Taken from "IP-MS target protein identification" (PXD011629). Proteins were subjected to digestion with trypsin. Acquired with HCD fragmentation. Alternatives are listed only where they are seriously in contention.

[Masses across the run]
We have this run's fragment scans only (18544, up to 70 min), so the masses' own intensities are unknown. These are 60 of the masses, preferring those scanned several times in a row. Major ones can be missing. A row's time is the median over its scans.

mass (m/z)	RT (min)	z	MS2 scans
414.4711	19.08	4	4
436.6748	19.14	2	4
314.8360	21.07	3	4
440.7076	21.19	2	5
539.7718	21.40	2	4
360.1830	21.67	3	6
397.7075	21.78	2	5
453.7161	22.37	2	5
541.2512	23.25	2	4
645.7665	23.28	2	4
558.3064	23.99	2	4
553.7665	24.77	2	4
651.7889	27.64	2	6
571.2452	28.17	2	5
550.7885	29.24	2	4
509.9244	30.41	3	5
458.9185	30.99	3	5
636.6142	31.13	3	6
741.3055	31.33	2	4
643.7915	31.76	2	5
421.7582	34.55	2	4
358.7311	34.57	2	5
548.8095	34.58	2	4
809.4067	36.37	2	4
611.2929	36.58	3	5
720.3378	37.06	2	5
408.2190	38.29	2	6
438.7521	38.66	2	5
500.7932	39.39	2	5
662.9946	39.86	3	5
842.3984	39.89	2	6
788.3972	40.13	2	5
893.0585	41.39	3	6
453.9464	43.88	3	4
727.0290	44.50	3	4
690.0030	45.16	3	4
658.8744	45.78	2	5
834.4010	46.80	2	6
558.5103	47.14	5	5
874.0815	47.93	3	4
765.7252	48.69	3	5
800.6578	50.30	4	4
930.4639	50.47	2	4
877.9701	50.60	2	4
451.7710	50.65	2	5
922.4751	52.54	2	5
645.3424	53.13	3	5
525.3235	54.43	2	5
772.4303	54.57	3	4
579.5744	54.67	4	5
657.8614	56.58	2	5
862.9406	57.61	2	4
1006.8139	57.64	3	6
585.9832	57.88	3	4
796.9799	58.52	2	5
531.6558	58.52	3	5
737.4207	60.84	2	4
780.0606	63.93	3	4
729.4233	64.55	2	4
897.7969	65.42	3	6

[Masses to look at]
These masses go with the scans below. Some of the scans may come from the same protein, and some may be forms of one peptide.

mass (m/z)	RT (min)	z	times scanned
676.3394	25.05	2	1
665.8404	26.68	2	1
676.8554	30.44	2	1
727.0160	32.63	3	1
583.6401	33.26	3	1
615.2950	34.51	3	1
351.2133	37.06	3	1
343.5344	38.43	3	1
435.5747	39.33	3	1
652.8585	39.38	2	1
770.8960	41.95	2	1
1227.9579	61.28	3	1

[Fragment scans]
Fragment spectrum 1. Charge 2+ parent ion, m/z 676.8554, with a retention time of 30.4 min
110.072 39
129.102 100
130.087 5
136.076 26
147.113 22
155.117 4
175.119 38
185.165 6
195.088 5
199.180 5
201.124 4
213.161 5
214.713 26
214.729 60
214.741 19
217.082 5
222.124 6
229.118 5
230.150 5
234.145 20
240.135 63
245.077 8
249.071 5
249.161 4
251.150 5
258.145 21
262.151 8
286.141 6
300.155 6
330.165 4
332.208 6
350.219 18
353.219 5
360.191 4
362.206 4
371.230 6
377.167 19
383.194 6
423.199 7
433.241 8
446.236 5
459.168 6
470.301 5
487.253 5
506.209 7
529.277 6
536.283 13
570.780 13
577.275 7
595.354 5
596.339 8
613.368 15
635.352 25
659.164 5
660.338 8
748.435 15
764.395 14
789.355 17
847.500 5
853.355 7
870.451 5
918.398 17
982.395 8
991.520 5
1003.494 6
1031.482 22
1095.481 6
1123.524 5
Assignments: {"249.071": "y2 +DD", "377.167": "y3 +K", "506.209": "y4 +E", "1003.494": "y9", "570.780": "y10²⁺ +H", "213.161": "b2 +VL", "350.219": "b3 +H", "536.283": "b5 +GE", "635.352": "b6 +V", "748.435": "b7 +I", "847.500": "b8 +V", "1123.524": "y10-NH3", "332.208": "b3-H2O", "185.165": "a2", "286.141": "int. GEV", "423.199": "int. HGEV", "470.301": "int. IVEK", "110.072": "Imm-H"}
Proposed peptide: VLHGEVIVEKDD
Probability correct: 99%
Other candidates: -

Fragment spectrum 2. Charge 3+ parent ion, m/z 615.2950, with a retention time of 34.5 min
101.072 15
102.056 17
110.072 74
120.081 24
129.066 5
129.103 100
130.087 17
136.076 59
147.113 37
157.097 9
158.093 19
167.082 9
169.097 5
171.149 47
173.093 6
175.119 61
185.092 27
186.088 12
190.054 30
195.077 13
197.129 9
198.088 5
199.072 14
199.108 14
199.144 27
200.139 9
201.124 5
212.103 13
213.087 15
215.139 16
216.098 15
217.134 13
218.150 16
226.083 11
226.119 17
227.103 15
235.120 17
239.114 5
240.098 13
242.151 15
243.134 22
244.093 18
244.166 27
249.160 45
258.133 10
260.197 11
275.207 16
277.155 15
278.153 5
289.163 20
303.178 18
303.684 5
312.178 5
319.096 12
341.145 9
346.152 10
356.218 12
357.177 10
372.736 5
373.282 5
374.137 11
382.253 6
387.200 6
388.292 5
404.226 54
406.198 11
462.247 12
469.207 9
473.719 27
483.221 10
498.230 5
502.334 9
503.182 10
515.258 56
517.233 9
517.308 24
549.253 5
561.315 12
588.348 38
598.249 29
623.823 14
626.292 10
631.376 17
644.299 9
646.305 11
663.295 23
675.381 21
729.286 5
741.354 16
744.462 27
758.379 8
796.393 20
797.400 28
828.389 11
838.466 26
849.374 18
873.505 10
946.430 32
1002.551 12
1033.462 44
Assignments: {"147.113": "y1 +K", "275.207": "y2 +K", "388.292": "y3 +L", "502.334": "y4 +N", "631.376": "y5 +E", "744.462": "y6 +I", "372.736": "y6²⁺", "873.505": "y7 +E", "1002.551": "y8 +E", "623.823": "y10²⁺ +PM[Oxidation]", "213.087": "b2 +DP", "341.145": "b3 +Q", "469.207": "b4 +Q", "598.249": "b5 +E", "129.103": "y1-H2O", "130.087": "y1-NH3", "195.077": "b2-H2O", "185.092": "a2", "101.072": "Imm-Q", "102.056": "Imm-E"}
Proposed peptide: DPQQEPM[Oxidation]EEIENLKK
Probability correct: 99%
Other candidates: -

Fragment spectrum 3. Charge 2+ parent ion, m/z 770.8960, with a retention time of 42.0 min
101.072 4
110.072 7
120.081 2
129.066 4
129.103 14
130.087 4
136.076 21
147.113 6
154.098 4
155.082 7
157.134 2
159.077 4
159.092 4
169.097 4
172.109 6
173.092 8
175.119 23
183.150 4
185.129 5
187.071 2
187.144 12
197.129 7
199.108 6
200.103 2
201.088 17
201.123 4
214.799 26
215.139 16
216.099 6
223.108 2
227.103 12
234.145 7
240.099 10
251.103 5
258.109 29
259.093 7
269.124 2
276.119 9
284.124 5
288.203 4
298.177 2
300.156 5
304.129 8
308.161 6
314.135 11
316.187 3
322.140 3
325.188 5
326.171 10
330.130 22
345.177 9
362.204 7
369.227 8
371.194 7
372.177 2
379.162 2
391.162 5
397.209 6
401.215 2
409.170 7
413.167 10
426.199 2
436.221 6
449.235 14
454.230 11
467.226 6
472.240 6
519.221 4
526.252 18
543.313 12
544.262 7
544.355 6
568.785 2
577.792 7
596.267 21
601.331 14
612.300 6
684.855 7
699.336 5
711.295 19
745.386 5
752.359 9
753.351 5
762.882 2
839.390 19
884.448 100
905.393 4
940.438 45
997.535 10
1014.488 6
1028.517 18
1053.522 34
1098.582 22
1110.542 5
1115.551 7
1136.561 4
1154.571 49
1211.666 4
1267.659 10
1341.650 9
Assignments: {"175.119": "y1 +R", "401.215": "y3 +PE", "601.331": "y5 +VT", "884.448": "y8 +PAD", "997.535": "y9 +I", "1098.582": "y10 +T", "1211.666": "y11 +I", "201.088": "b2 +AE", "330.130": "b3 +E", "544.262": "b5 +IT", "699.336": "y6-NH3", "526.252": "b5-H2O", "173.092": "a2", "284.124": "int. PAD", "298.177": "int. VTP", "372.177": "int. EEI", "397.209": "int. IPAD"}
Proposed peptide: AEEITIPADVTPER
Probability correct: 99%
Other candidates: -

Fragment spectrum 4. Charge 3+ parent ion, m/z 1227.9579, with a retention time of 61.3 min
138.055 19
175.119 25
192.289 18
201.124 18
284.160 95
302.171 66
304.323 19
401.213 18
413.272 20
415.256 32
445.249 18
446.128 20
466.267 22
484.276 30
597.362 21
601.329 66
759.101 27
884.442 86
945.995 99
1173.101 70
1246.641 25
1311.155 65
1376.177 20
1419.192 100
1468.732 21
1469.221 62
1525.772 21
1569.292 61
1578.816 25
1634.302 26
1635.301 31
Against scan 3, this peptide measures about 2141.07 Da heavier. Shared peaks include scan 3's y1, y3, y5 and y8.
Assignments: {"175.119": "y1 +R", "401.213": "y3 +PE", "601.329": "y5 +VT", "884.442": "y8 +PAD", "945.995": "y17²⁺", "1173.101": "y21²⁺", "1246.641": "y22²⁺ +F", "1311.155": "y23²⁺ +E", "1419.192": "y25²⁺ +SE", "1468.732": "y26²⁺ +V", "1634.302": "y29²⁺ +MSL", "302.171": "b3 +TSL", "415.256": "b4 +I", "284.160": "b3-H2O", "201.124": "int. SL", "445.249": "int. SLIM", "1469.221": "y26²⁺ M+1"}
Proposed peptide: TSLIMSLVSEEFPEEVPPRAEEITIPADVTPER
Probability correct: 90%
Other candidates: -

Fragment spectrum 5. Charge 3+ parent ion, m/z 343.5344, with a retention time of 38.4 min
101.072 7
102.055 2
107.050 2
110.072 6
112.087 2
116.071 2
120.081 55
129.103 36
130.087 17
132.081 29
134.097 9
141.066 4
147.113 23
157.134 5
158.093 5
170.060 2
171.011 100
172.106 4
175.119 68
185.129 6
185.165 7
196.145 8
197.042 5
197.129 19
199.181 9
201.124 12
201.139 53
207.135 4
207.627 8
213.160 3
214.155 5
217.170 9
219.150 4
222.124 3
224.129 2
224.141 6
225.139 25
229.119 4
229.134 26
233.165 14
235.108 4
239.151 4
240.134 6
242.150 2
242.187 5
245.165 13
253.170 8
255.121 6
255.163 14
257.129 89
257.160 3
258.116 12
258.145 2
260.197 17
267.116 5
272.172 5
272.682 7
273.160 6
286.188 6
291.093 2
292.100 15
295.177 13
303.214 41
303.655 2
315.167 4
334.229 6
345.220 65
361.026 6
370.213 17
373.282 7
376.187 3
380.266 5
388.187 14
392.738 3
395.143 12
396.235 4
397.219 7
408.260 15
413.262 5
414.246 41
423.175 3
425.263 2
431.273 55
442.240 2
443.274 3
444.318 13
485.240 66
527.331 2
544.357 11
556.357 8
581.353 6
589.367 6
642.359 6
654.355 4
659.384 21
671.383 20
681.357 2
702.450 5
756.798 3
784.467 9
Assignments: {"147.113": "y1 +K", "260.197": "y2 +I", "544.357": "y4 +RQ", "272.682": "y4²⁺", "659.384": "y5 +D", "370.213": "b3 +QQL", "485.240": "b4 +D", "129.103": "y1-H2O", "130.087": "y1-NH3", "242.187": "y2-H2O", "527.331": "y4-NH3", "642.359": "y5-NH3", "101.072": "a1", "112.087": "Imm-R-NH3"}
Proposed peptide: QQLDRQIK
Probability correct: 95%
Other candidates: -

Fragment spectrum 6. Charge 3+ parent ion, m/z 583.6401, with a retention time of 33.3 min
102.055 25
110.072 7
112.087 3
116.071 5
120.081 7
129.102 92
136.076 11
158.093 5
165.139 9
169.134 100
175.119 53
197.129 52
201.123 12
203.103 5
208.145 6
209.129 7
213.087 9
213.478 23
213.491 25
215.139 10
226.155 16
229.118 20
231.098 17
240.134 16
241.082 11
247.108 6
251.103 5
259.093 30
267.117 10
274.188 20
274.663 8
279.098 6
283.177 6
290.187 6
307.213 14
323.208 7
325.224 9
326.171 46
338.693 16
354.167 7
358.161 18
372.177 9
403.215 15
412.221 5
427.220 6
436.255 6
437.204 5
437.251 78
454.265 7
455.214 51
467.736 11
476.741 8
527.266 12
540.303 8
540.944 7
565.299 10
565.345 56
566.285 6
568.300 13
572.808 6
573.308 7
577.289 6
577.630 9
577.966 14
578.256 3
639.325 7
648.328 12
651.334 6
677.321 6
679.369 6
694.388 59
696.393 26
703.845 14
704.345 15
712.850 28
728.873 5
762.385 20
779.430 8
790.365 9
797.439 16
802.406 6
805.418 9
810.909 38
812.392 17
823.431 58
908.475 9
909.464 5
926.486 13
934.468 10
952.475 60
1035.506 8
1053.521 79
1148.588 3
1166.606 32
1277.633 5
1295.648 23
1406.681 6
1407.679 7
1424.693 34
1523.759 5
Assignments: {"175.119": "y1 +R", "274.188": "y2 +V", "437.251": "y3 +Y", "565.345": "y4 +K", "283.177": "y4²⁺", "694.388": "y5 +E", "823.431": "y6 +E", "412.221": "y6²⁺", "952.475": "y7 +E", "476.741": "y7²⁺", "1053.521": "y8 +T", "527.266": "y8²⁺", "1166.606": "y9 +L", "1295.648": "y10 +E", "648.328": "y10²⁺", "1424.693": "y11 +E", "712.850": "y11²⁺", "1523.759": "y12 +V", "762.385": "y12²⁺", "810.909": "y13²⁺ +P", "540.944": "y13³⁺", "226.155": "b2 +KP", "325.224": "b3 +V", "454.265": "b4 +E", "696.393": "b6 +EL", "797.439": "b7 +T", "926.486": "b8 +E", "158.093": "y1-NH3", "274.663": "y4-NH3²⁺", "338.693": "y5-H2O²⁺", "805.418": "y6-H2O", "403.215": "y6-H2O²⁺", "934.468": "y7-H2O", "467.736": "y7-H2O²⁺", "1035.506": "y8-H2O", "1148.588": "y9-H2O", "1277.633": "y10-H2O", "639.325": "y10-H2O²⁺", "1406.681": "y11-H2O", "703.845": "y11-H2O²⁺", "208.145": "b2-H2O", "209.129": "b2-NH3", "307.213": "b3-H2O", "436.255": "b4-H2O", "565.299": "b5-H2O", "566.285": "b5-NH3", "679.369": "b6-NH3", "779.430": "b7-H2O", "908.475": "b8-H2O", "909.464": "b8-NH3", "577.966": "p-NH3³⁺", "169.134": "int. PV-CO", "197.129": "int. PV", "201.123": "int. VE-CO", "203.103": "int. TE-CO", "213.087": "int. TE-H2O", "215.139": "int. LT", "229.118": "int. VE", "231.098": "int. TE", "241.082": "int. EE-H2O", "259.093": "int. EE", "326.171": "int. PVE", "354.167": "int. EEL-H2O", "358.161": "int. VEE", "372.177": "int. EEL", "455.214": "int. PVEE", "568.300": "int. PVEEL", "102.055": "Imm-E", "112.087": "Imm-R-NH3", "136.076": "Imm-Y", "704.345": "y11-H2O²⁺ M+1", "1407.679": "y11-H2O M+1"}
Proposed peptide: KPVEELTEEEKYVR
Probability correct: 99%
Other candidates: -

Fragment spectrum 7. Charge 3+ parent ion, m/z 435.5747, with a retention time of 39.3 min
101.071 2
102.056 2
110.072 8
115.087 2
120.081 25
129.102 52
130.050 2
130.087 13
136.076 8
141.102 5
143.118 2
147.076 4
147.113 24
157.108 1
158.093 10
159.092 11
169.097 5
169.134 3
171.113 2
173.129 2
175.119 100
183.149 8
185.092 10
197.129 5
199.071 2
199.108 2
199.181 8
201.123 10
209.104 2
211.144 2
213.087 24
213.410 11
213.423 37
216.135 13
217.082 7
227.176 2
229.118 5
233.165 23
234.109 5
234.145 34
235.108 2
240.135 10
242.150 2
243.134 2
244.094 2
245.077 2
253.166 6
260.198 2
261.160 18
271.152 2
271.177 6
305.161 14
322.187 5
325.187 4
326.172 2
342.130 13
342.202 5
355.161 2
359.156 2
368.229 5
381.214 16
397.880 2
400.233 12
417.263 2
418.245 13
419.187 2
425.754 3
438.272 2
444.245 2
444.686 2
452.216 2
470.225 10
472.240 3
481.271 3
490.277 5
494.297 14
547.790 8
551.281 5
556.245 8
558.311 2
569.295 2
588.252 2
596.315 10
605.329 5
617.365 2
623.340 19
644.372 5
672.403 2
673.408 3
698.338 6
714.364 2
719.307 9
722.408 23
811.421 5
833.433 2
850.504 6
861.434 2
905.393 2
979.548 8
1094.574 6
Assignments: {"147.113": "y1 +K", "234.145": "y2 +S", "381.214": "y3 +F", "494.297": "y4 +L", "623.340": "y5 +E", "722.408": "y6 +V", "850.504": "y7 +K", "425.754": "y7²⁺", "979.548": "y8 +E", "490.277": "y8²⁺", "1094.574": "y9 +D", "547.790": "y9²⁺", "596.315": "y10²⁺ +P", "397.880": "y10³⁺", "211.144": "b2 +LP", "326.172": "b3 +D", "811.421": "b7", "129.102": "y1-H2O", "130.087": "y1-NH3", "216.135": "y2-H2O", "605.329": "y5-H2O", "481.271": "y8-H2O²⁺", "183.149": "a2", "342.130": "int. PDE", "342.202": "int. VEL", "470.225": "int. PDEK", "472.240": "int. DEKV", "569.295": "int. PDEKV", "698.338": "int. PDEKVE", "102.056": "Imm-E", "120.081": "Imm-F"}
Proposed peptide: LPDEKVELFSK
Probability correct: 99%
Other candidates: -

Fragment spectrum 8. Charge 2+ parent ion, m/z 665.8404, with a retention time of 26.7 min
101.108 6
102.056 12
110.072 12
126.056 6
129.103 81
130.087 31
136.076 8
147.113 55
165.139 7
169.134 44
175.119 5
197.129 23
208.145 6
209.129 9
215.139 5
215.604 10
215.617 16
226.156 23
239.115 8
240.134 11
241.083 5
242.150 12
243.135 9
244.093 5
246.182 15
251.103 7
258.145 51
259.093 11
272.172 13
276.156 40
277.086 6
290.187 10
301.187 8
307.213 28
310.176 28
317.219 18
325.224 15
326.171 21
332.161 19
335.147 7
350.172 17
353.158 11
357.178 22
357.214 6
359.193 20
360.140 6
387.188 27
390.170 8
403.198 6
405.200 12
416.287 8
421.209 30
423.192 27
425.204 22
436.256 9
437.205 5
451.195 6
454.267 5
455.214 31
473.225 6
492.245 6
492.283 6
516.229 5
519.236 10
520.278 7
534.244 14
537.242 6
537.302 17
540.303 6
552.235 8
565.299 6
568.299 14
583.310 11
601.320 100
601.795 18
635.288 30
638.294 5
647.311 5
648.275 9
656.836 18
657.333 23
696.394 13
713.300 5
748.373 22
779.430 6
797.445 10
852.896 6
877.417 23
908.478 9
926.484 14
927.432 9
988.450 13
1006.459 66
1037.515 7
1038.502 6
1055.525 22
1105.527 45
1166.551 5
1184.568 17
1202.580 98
Against scan 6, the neutral mass is about 418.23 Da lighter. Shared peaks include scan 6's b2, b3, b4, b6, b7 and b8. Moved by the same mass: that scan's y4 to 147.113 (y1 here), y5 to 276.156 (y2 here), y6 to 405.200 (y3 here), y7 to 534.244 (y4 here), y8 to 635.288 (y5 here).
Assignments: {"147.113": "y1 +K", "276.156": "y2 +E", "405.200": "y3 +E", "534.244": "y4 +E", "635.288": "y5 +T", "748.373": "y6 +L", "877.417": "y7 +E", "1006.459": "y8 +E", "1105.527": "y9 +V", "1202.580": "y10 +P", "601.795": "y10²⁺", "226.156": "b2 +KP", "325.224": "b3 +V", "454.267": "b4 +E", "583.310": "b5 +E", "696.394": "b6 +L", "797.445": "b7 +T", "926.484": "b8 +E", "1055.525": "b9 +E", "1184.568": "b10 +E", "129.103": "y1-H2O", "130.087": "y1-NH3", "258.145": "y2-H2O", "387.188": "y3-H2O", "516.229": "y4-H2O", "988.450": "y8-H2O", "208.145": "b2-H2O", "209.129": "b2-NH3", "307.213": "b3-H2O", "436.256": "b4-H2O", "565.299": "b5-H2O", "779.430": "b7-H2O", "908.478": "b8-H2O", "1037.515": "b9-H2O", "1038.502": "b9-NH3", "1166.551": "b10-H2O", "101.108": "a1", "656.836": "p-H2O²⁺", "657.333": "p-NH3²⁺", "169.134": "int. PV-CO", "197.129": "int. PV", "215.139": "int. LT", "241.083": "int. EE-H2O", "243.135": "int. EL", "259.093": "int. EE", "326.171": "int. PVE", "360.140": "int. TEE", "455.214": "int. PVEE", "473.225": "int. EELT", "568.299": "int. PVEEL", "102.056": "Imm-E"}
Proposed peptide: KPVEELTEEEK
Probability correct: 99%
Other candidates: -

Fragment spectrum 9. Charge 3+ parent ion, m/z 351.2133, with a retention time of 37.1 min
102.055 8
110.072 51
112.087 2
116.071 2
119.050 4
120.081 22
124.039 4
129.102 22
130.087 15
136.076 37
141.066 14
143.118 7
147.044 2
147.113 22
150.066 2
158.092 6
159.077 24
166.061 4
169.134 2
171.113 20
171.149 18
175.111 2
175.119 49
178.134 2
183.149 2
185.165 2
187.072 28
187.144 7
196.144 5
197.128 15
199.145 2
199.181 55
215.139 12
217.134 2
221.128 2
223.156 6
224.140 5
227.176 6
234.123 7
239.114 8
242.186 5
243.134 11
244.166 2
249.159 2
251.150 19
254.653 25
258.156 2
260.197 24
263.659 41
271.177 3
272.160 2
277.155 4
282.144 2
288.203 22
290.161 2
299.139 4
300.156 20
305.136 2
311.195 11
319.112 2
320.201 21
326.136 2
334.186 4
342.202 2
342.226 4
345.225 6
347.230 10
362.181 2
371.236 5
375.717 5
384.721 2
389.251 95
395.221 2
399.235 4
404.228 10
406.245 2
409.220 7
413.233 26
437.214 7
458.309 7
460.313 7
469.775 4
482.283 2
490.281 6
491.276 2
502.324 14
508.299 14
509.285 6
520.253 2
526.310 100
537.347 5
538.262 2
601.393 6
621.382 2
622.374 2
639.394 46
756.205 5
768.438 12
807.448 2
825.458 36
Assignments: {"175.119": "y1 +R", "288.203": "y2 +L", "389.251": "y3 +T", "526.310": "y4 +H", "263.659": "y4²⁺", "639.394": "y5 +L", "320.201": "y5²⁺", "768.438": "y6 +E", "384.721": "y6²⁺", "825.458": "y7 +G", "469.775": "y8²⁺ +L", "227.176": "b2 +LL", "158.092": "y1-NH3", "271.177": "y2-NH3", "371.236": "y3-H2O", "508.299": "y4-H2O", "509.285": "y4-NH3", "254.653": "y4-H2O²⁺", "621.382": "y5-H2O", "311.195": "y5-H2O²⁺", "375.717": "y6-H2O²⁺", "807.448": "y7-H2O", "404.228": "y7-H2O²⁺", "199.181": "a2", "143.118": "int. LG-CO", "159.077": "int. GE-CO", "171.113": "int. LG", "187.072": "int. GE", "187.144": "int. TL-CO", "197.128": "int. TL-H2O", "215.139": "int. TL", "223.156": "int. LH-CO", "239.114": "int. HT", "243.134": "int. EL", "251.150": "int. LH", "282.144": "int. LGE-H2O", "300.156": "int. LGE", "437.214": "int. GELH", "102.055": "Imm-E", "110.072": "Imm-H", "112.087": "Imm-R-NH3"}
Proposed peptide: LLGELHTLR
Probability correct: 99%
Other candidates: -

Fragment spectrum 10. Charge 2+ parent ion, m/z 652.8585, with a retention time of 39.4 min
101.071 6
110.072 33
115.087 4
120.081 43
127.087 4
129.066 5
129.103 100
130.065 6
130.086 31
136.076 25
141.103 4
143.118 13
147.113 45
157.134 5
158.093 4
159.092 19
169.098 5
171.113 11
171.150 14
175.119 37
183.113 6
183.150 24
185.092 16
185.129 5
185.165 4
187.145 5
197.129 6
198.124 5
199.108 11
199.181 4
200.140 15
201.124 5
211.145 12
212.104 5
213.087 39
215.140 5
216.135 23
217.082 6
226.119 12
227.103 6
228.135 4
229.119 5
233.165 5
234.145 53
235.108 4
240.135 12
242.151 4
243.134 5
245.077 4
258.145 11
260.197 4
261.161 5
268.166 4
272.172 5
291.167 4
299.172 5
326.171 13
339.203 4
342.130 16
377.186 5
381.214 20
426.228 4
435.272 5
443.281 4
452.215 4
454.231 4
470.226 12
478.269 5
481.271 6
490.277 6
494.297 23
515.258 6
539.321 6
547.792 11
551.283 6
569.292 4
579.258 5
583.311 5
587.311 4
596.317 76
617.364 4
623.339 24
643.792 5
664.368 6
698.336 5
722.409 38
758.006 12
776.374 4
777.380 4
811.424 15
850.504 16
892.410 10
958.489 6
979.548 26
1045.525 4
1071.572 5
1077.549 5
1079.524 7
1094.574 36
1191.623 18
The same neutral mass as scan 7, in a different charge state and at about the same time. Recurring here: that scan's y5, y6, y7, y8, y8²⁺, y9, y9²⁺ and y10²⁺.
Assignments: {"147.113": "y1 +K", "234.145": "y2 +S", "381.214": "y3 +F", "494.297": "y4 +L", "623.339": "y5 +E", "722.409": "y6 +V", "850.504": "y7 +K", "979.548": "y8 +E", "490.277": "y8²⁺", "1094.574": "y9 +D", "547.792": "y9²⁺", "1191.623": "y10 +P", "596.317": "y10²⁺", "211.145": "b2 +LP", "326.171": "b3 +D", "583.311": "b5 +EK", "811.424": "b7 +VE", "1071.572": "b9 +LF", "129.103": "y1-H2O", "130.086": "y1-NH3", "216.135": "y2-H2O", "481.271": "y8-H2O²⁺", "1077.549": "y9-NH3", "587.311": "y10-H2O²⁺", "664.368": "b6-H2O", "183.150": "a2", "185.092": "int. PD-CO", "201.124": "int. VE-CO", "213.087": "int. PD", "215.140": "int. EL-CO", "217.082": "int. DE-CO", "229.119": "int. VE", "233.165": "int. LF-CO", "235.108": "int. FS", "240.135": "int. EK-H2O", "243.134": "int. EL", "245.077": "int. DE", "258.145": "int. EK", "261.161": "int. LF", "342.130": "int. PDE", "470.226": "int. PDEK", "569.292": "int. PDEKV", "698.336": "int. PDEKVE", "120.081": "Imm-F"}
Proposed peptide: LPDEKVELFSK
Probability correct: 99%
Other candidates: -

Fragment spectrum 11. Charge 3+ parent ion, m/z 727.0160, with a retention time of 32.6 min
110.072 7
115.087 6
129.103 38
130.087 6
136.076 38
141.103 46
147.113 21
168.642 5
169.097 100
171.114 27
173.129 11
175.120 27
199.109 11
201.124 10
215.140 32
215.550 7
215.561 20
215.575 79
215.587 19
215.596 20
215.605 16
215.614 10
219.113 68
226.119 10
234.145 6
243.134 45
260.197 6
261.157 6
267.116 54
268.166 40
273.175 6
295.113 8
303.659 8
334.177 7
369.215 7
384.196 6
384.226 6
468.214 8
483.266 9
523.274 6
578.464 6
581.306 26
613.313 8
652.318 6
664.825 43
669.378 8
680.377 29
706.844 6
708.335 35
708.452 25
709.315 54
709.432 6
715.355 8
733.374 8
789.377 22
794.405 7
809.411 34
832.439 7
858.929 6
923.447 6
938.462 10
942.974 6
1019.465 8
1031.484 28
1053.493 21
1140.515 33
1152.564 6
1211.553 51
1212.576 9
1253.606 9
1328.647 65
Assignments: {"147.113": "y1 +K", "234.145": "y2 +S", "523.274": "y5 +TST", "652.318": "y6 +E", "789.377": "y7 +H", "1031.484": "y9 +NQ", "1328.647": "y12 +PTV", "664.825": "y12²⁺", "715.355": "y13²⁺ +T", "858.929": "y16²⁺ +VTS", "942.974": "y18²⁺ +PA", "295.113": "b2 +YM", "129.103": "y1-H2O", "130.087": "y1-NH3", "706.844": "y13-NH3²⁺", "267.116": "a2", "268.166": "int. PAV", "369.215": "int. PAVT", "110.072": "Imm-H", "136.076": "Imm-Y"}
Proposed peptide: YMPAVTSTPTVNQHETSTSK
Probability correct: 99%
Other candidates: -

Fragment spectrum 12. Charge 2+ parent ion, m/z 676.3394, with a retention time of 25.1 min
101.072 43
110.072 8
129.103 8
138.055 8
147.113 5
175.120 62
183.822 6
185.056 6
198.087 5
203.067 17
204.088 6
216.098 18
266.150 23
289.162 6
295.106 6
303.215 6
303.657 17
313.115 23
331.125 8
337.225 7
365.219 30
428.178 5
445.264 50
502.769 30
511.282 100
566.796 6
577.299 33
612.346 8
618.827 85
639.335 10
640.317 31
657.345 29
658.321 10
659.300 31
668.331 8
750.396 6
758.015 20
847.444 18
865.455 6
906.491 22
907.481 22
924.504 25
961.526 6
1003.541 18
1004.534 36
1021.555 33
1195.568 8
Assignments: {"175.120": "y1 +R", "445.264": "y3 +NR", "657.345": "y5 +PD", "924.504": "y8 +PAV", "1021.555": "y9 +P", "511.282": "y9²⁺", "618.827": "y11²⁺ +SQ", "203.067": "b2 +DS", "331.125": "b3 +Q", "428.178": "b4 +P", "639.335": "y5-H2O", "640.317": "y5-NH3", "906.491": "y8-H2O", "907.481": "y8-NH3", "1003.541": "y9-H2O", "1004.534": "y9-NH3", "502.769": "y9-NH3²⁺", "566.796": "y10-NH3²⁺", "185.056": "b2-H2O", "313.115": "b3-H2O", "198.087": "int. SQ-H2O", "216.098": "int. SQ", "266.150": "int. PPA", "365.219": "int. PPAV", "577.299": "int. PPAVPD", "101.072": "Imm-Q"}
Proposed peptide: DSQPPAVPDNRR
Probability correct: 99%
Other candidates: -

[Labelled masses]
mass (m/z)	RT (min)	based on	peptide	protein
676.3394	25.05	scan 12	DSQPPAVPDNRR	PCM1
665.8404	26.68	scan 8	KPVEELTEEEK	MRPS7
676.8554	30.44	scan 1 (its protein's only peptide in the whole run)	VLHGEVIVEKDD	HACD1 (rests on one peptide)
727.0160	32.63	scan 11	YMPAVTSTPTVNQHETSTSK	PCM1
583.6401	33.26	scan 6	KPVEELTEEEKYVR	MRPS7
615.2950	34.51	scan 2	DPQQEPM[Oxidation]EEIENLKK	PCM1
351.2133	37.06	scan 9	LLGELHTLR	PCM1
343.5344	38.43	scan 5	QQLDRQIK	PCM1
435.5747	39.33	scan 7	LPDEKVELFSK	PCM1
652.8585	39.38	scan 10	LPDEKVELFSK	PCM1
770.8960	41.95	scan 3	AEEITIPADVTPER	RHOT1 (or a close relative)
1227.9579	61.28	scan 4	TSLIMSLVSEEFPEEVPPRAEEITIPADVTPER	RHOT1

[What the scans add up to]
- Scans 2, 5, 7, 9, 10, 11 and 12: 6 peptides of Pericentriolar material 1 protein (PCM1, Q15154, Homo sapiens). These scans cover residues 264-278, 355-366, 389-399, 413-421, 788-807 and 1591-1598 of its 2024 residues.
- Scans 3 and 4: 2 peptides of Mitochondrial Rho GTPase 1 (RHOT1, Q8IXI2, Homo sapiens). These scans cover residues 18-50 of its 618 residues. 1 of the peptides could also come from a close relative.
- Scans 6 and 8: 2 peptides of Small ribosomal subunit protein uS7m (MRPS7, Q9Y2R9, Homo sapiens). These scans cover residues 53-66 of its 242 residues.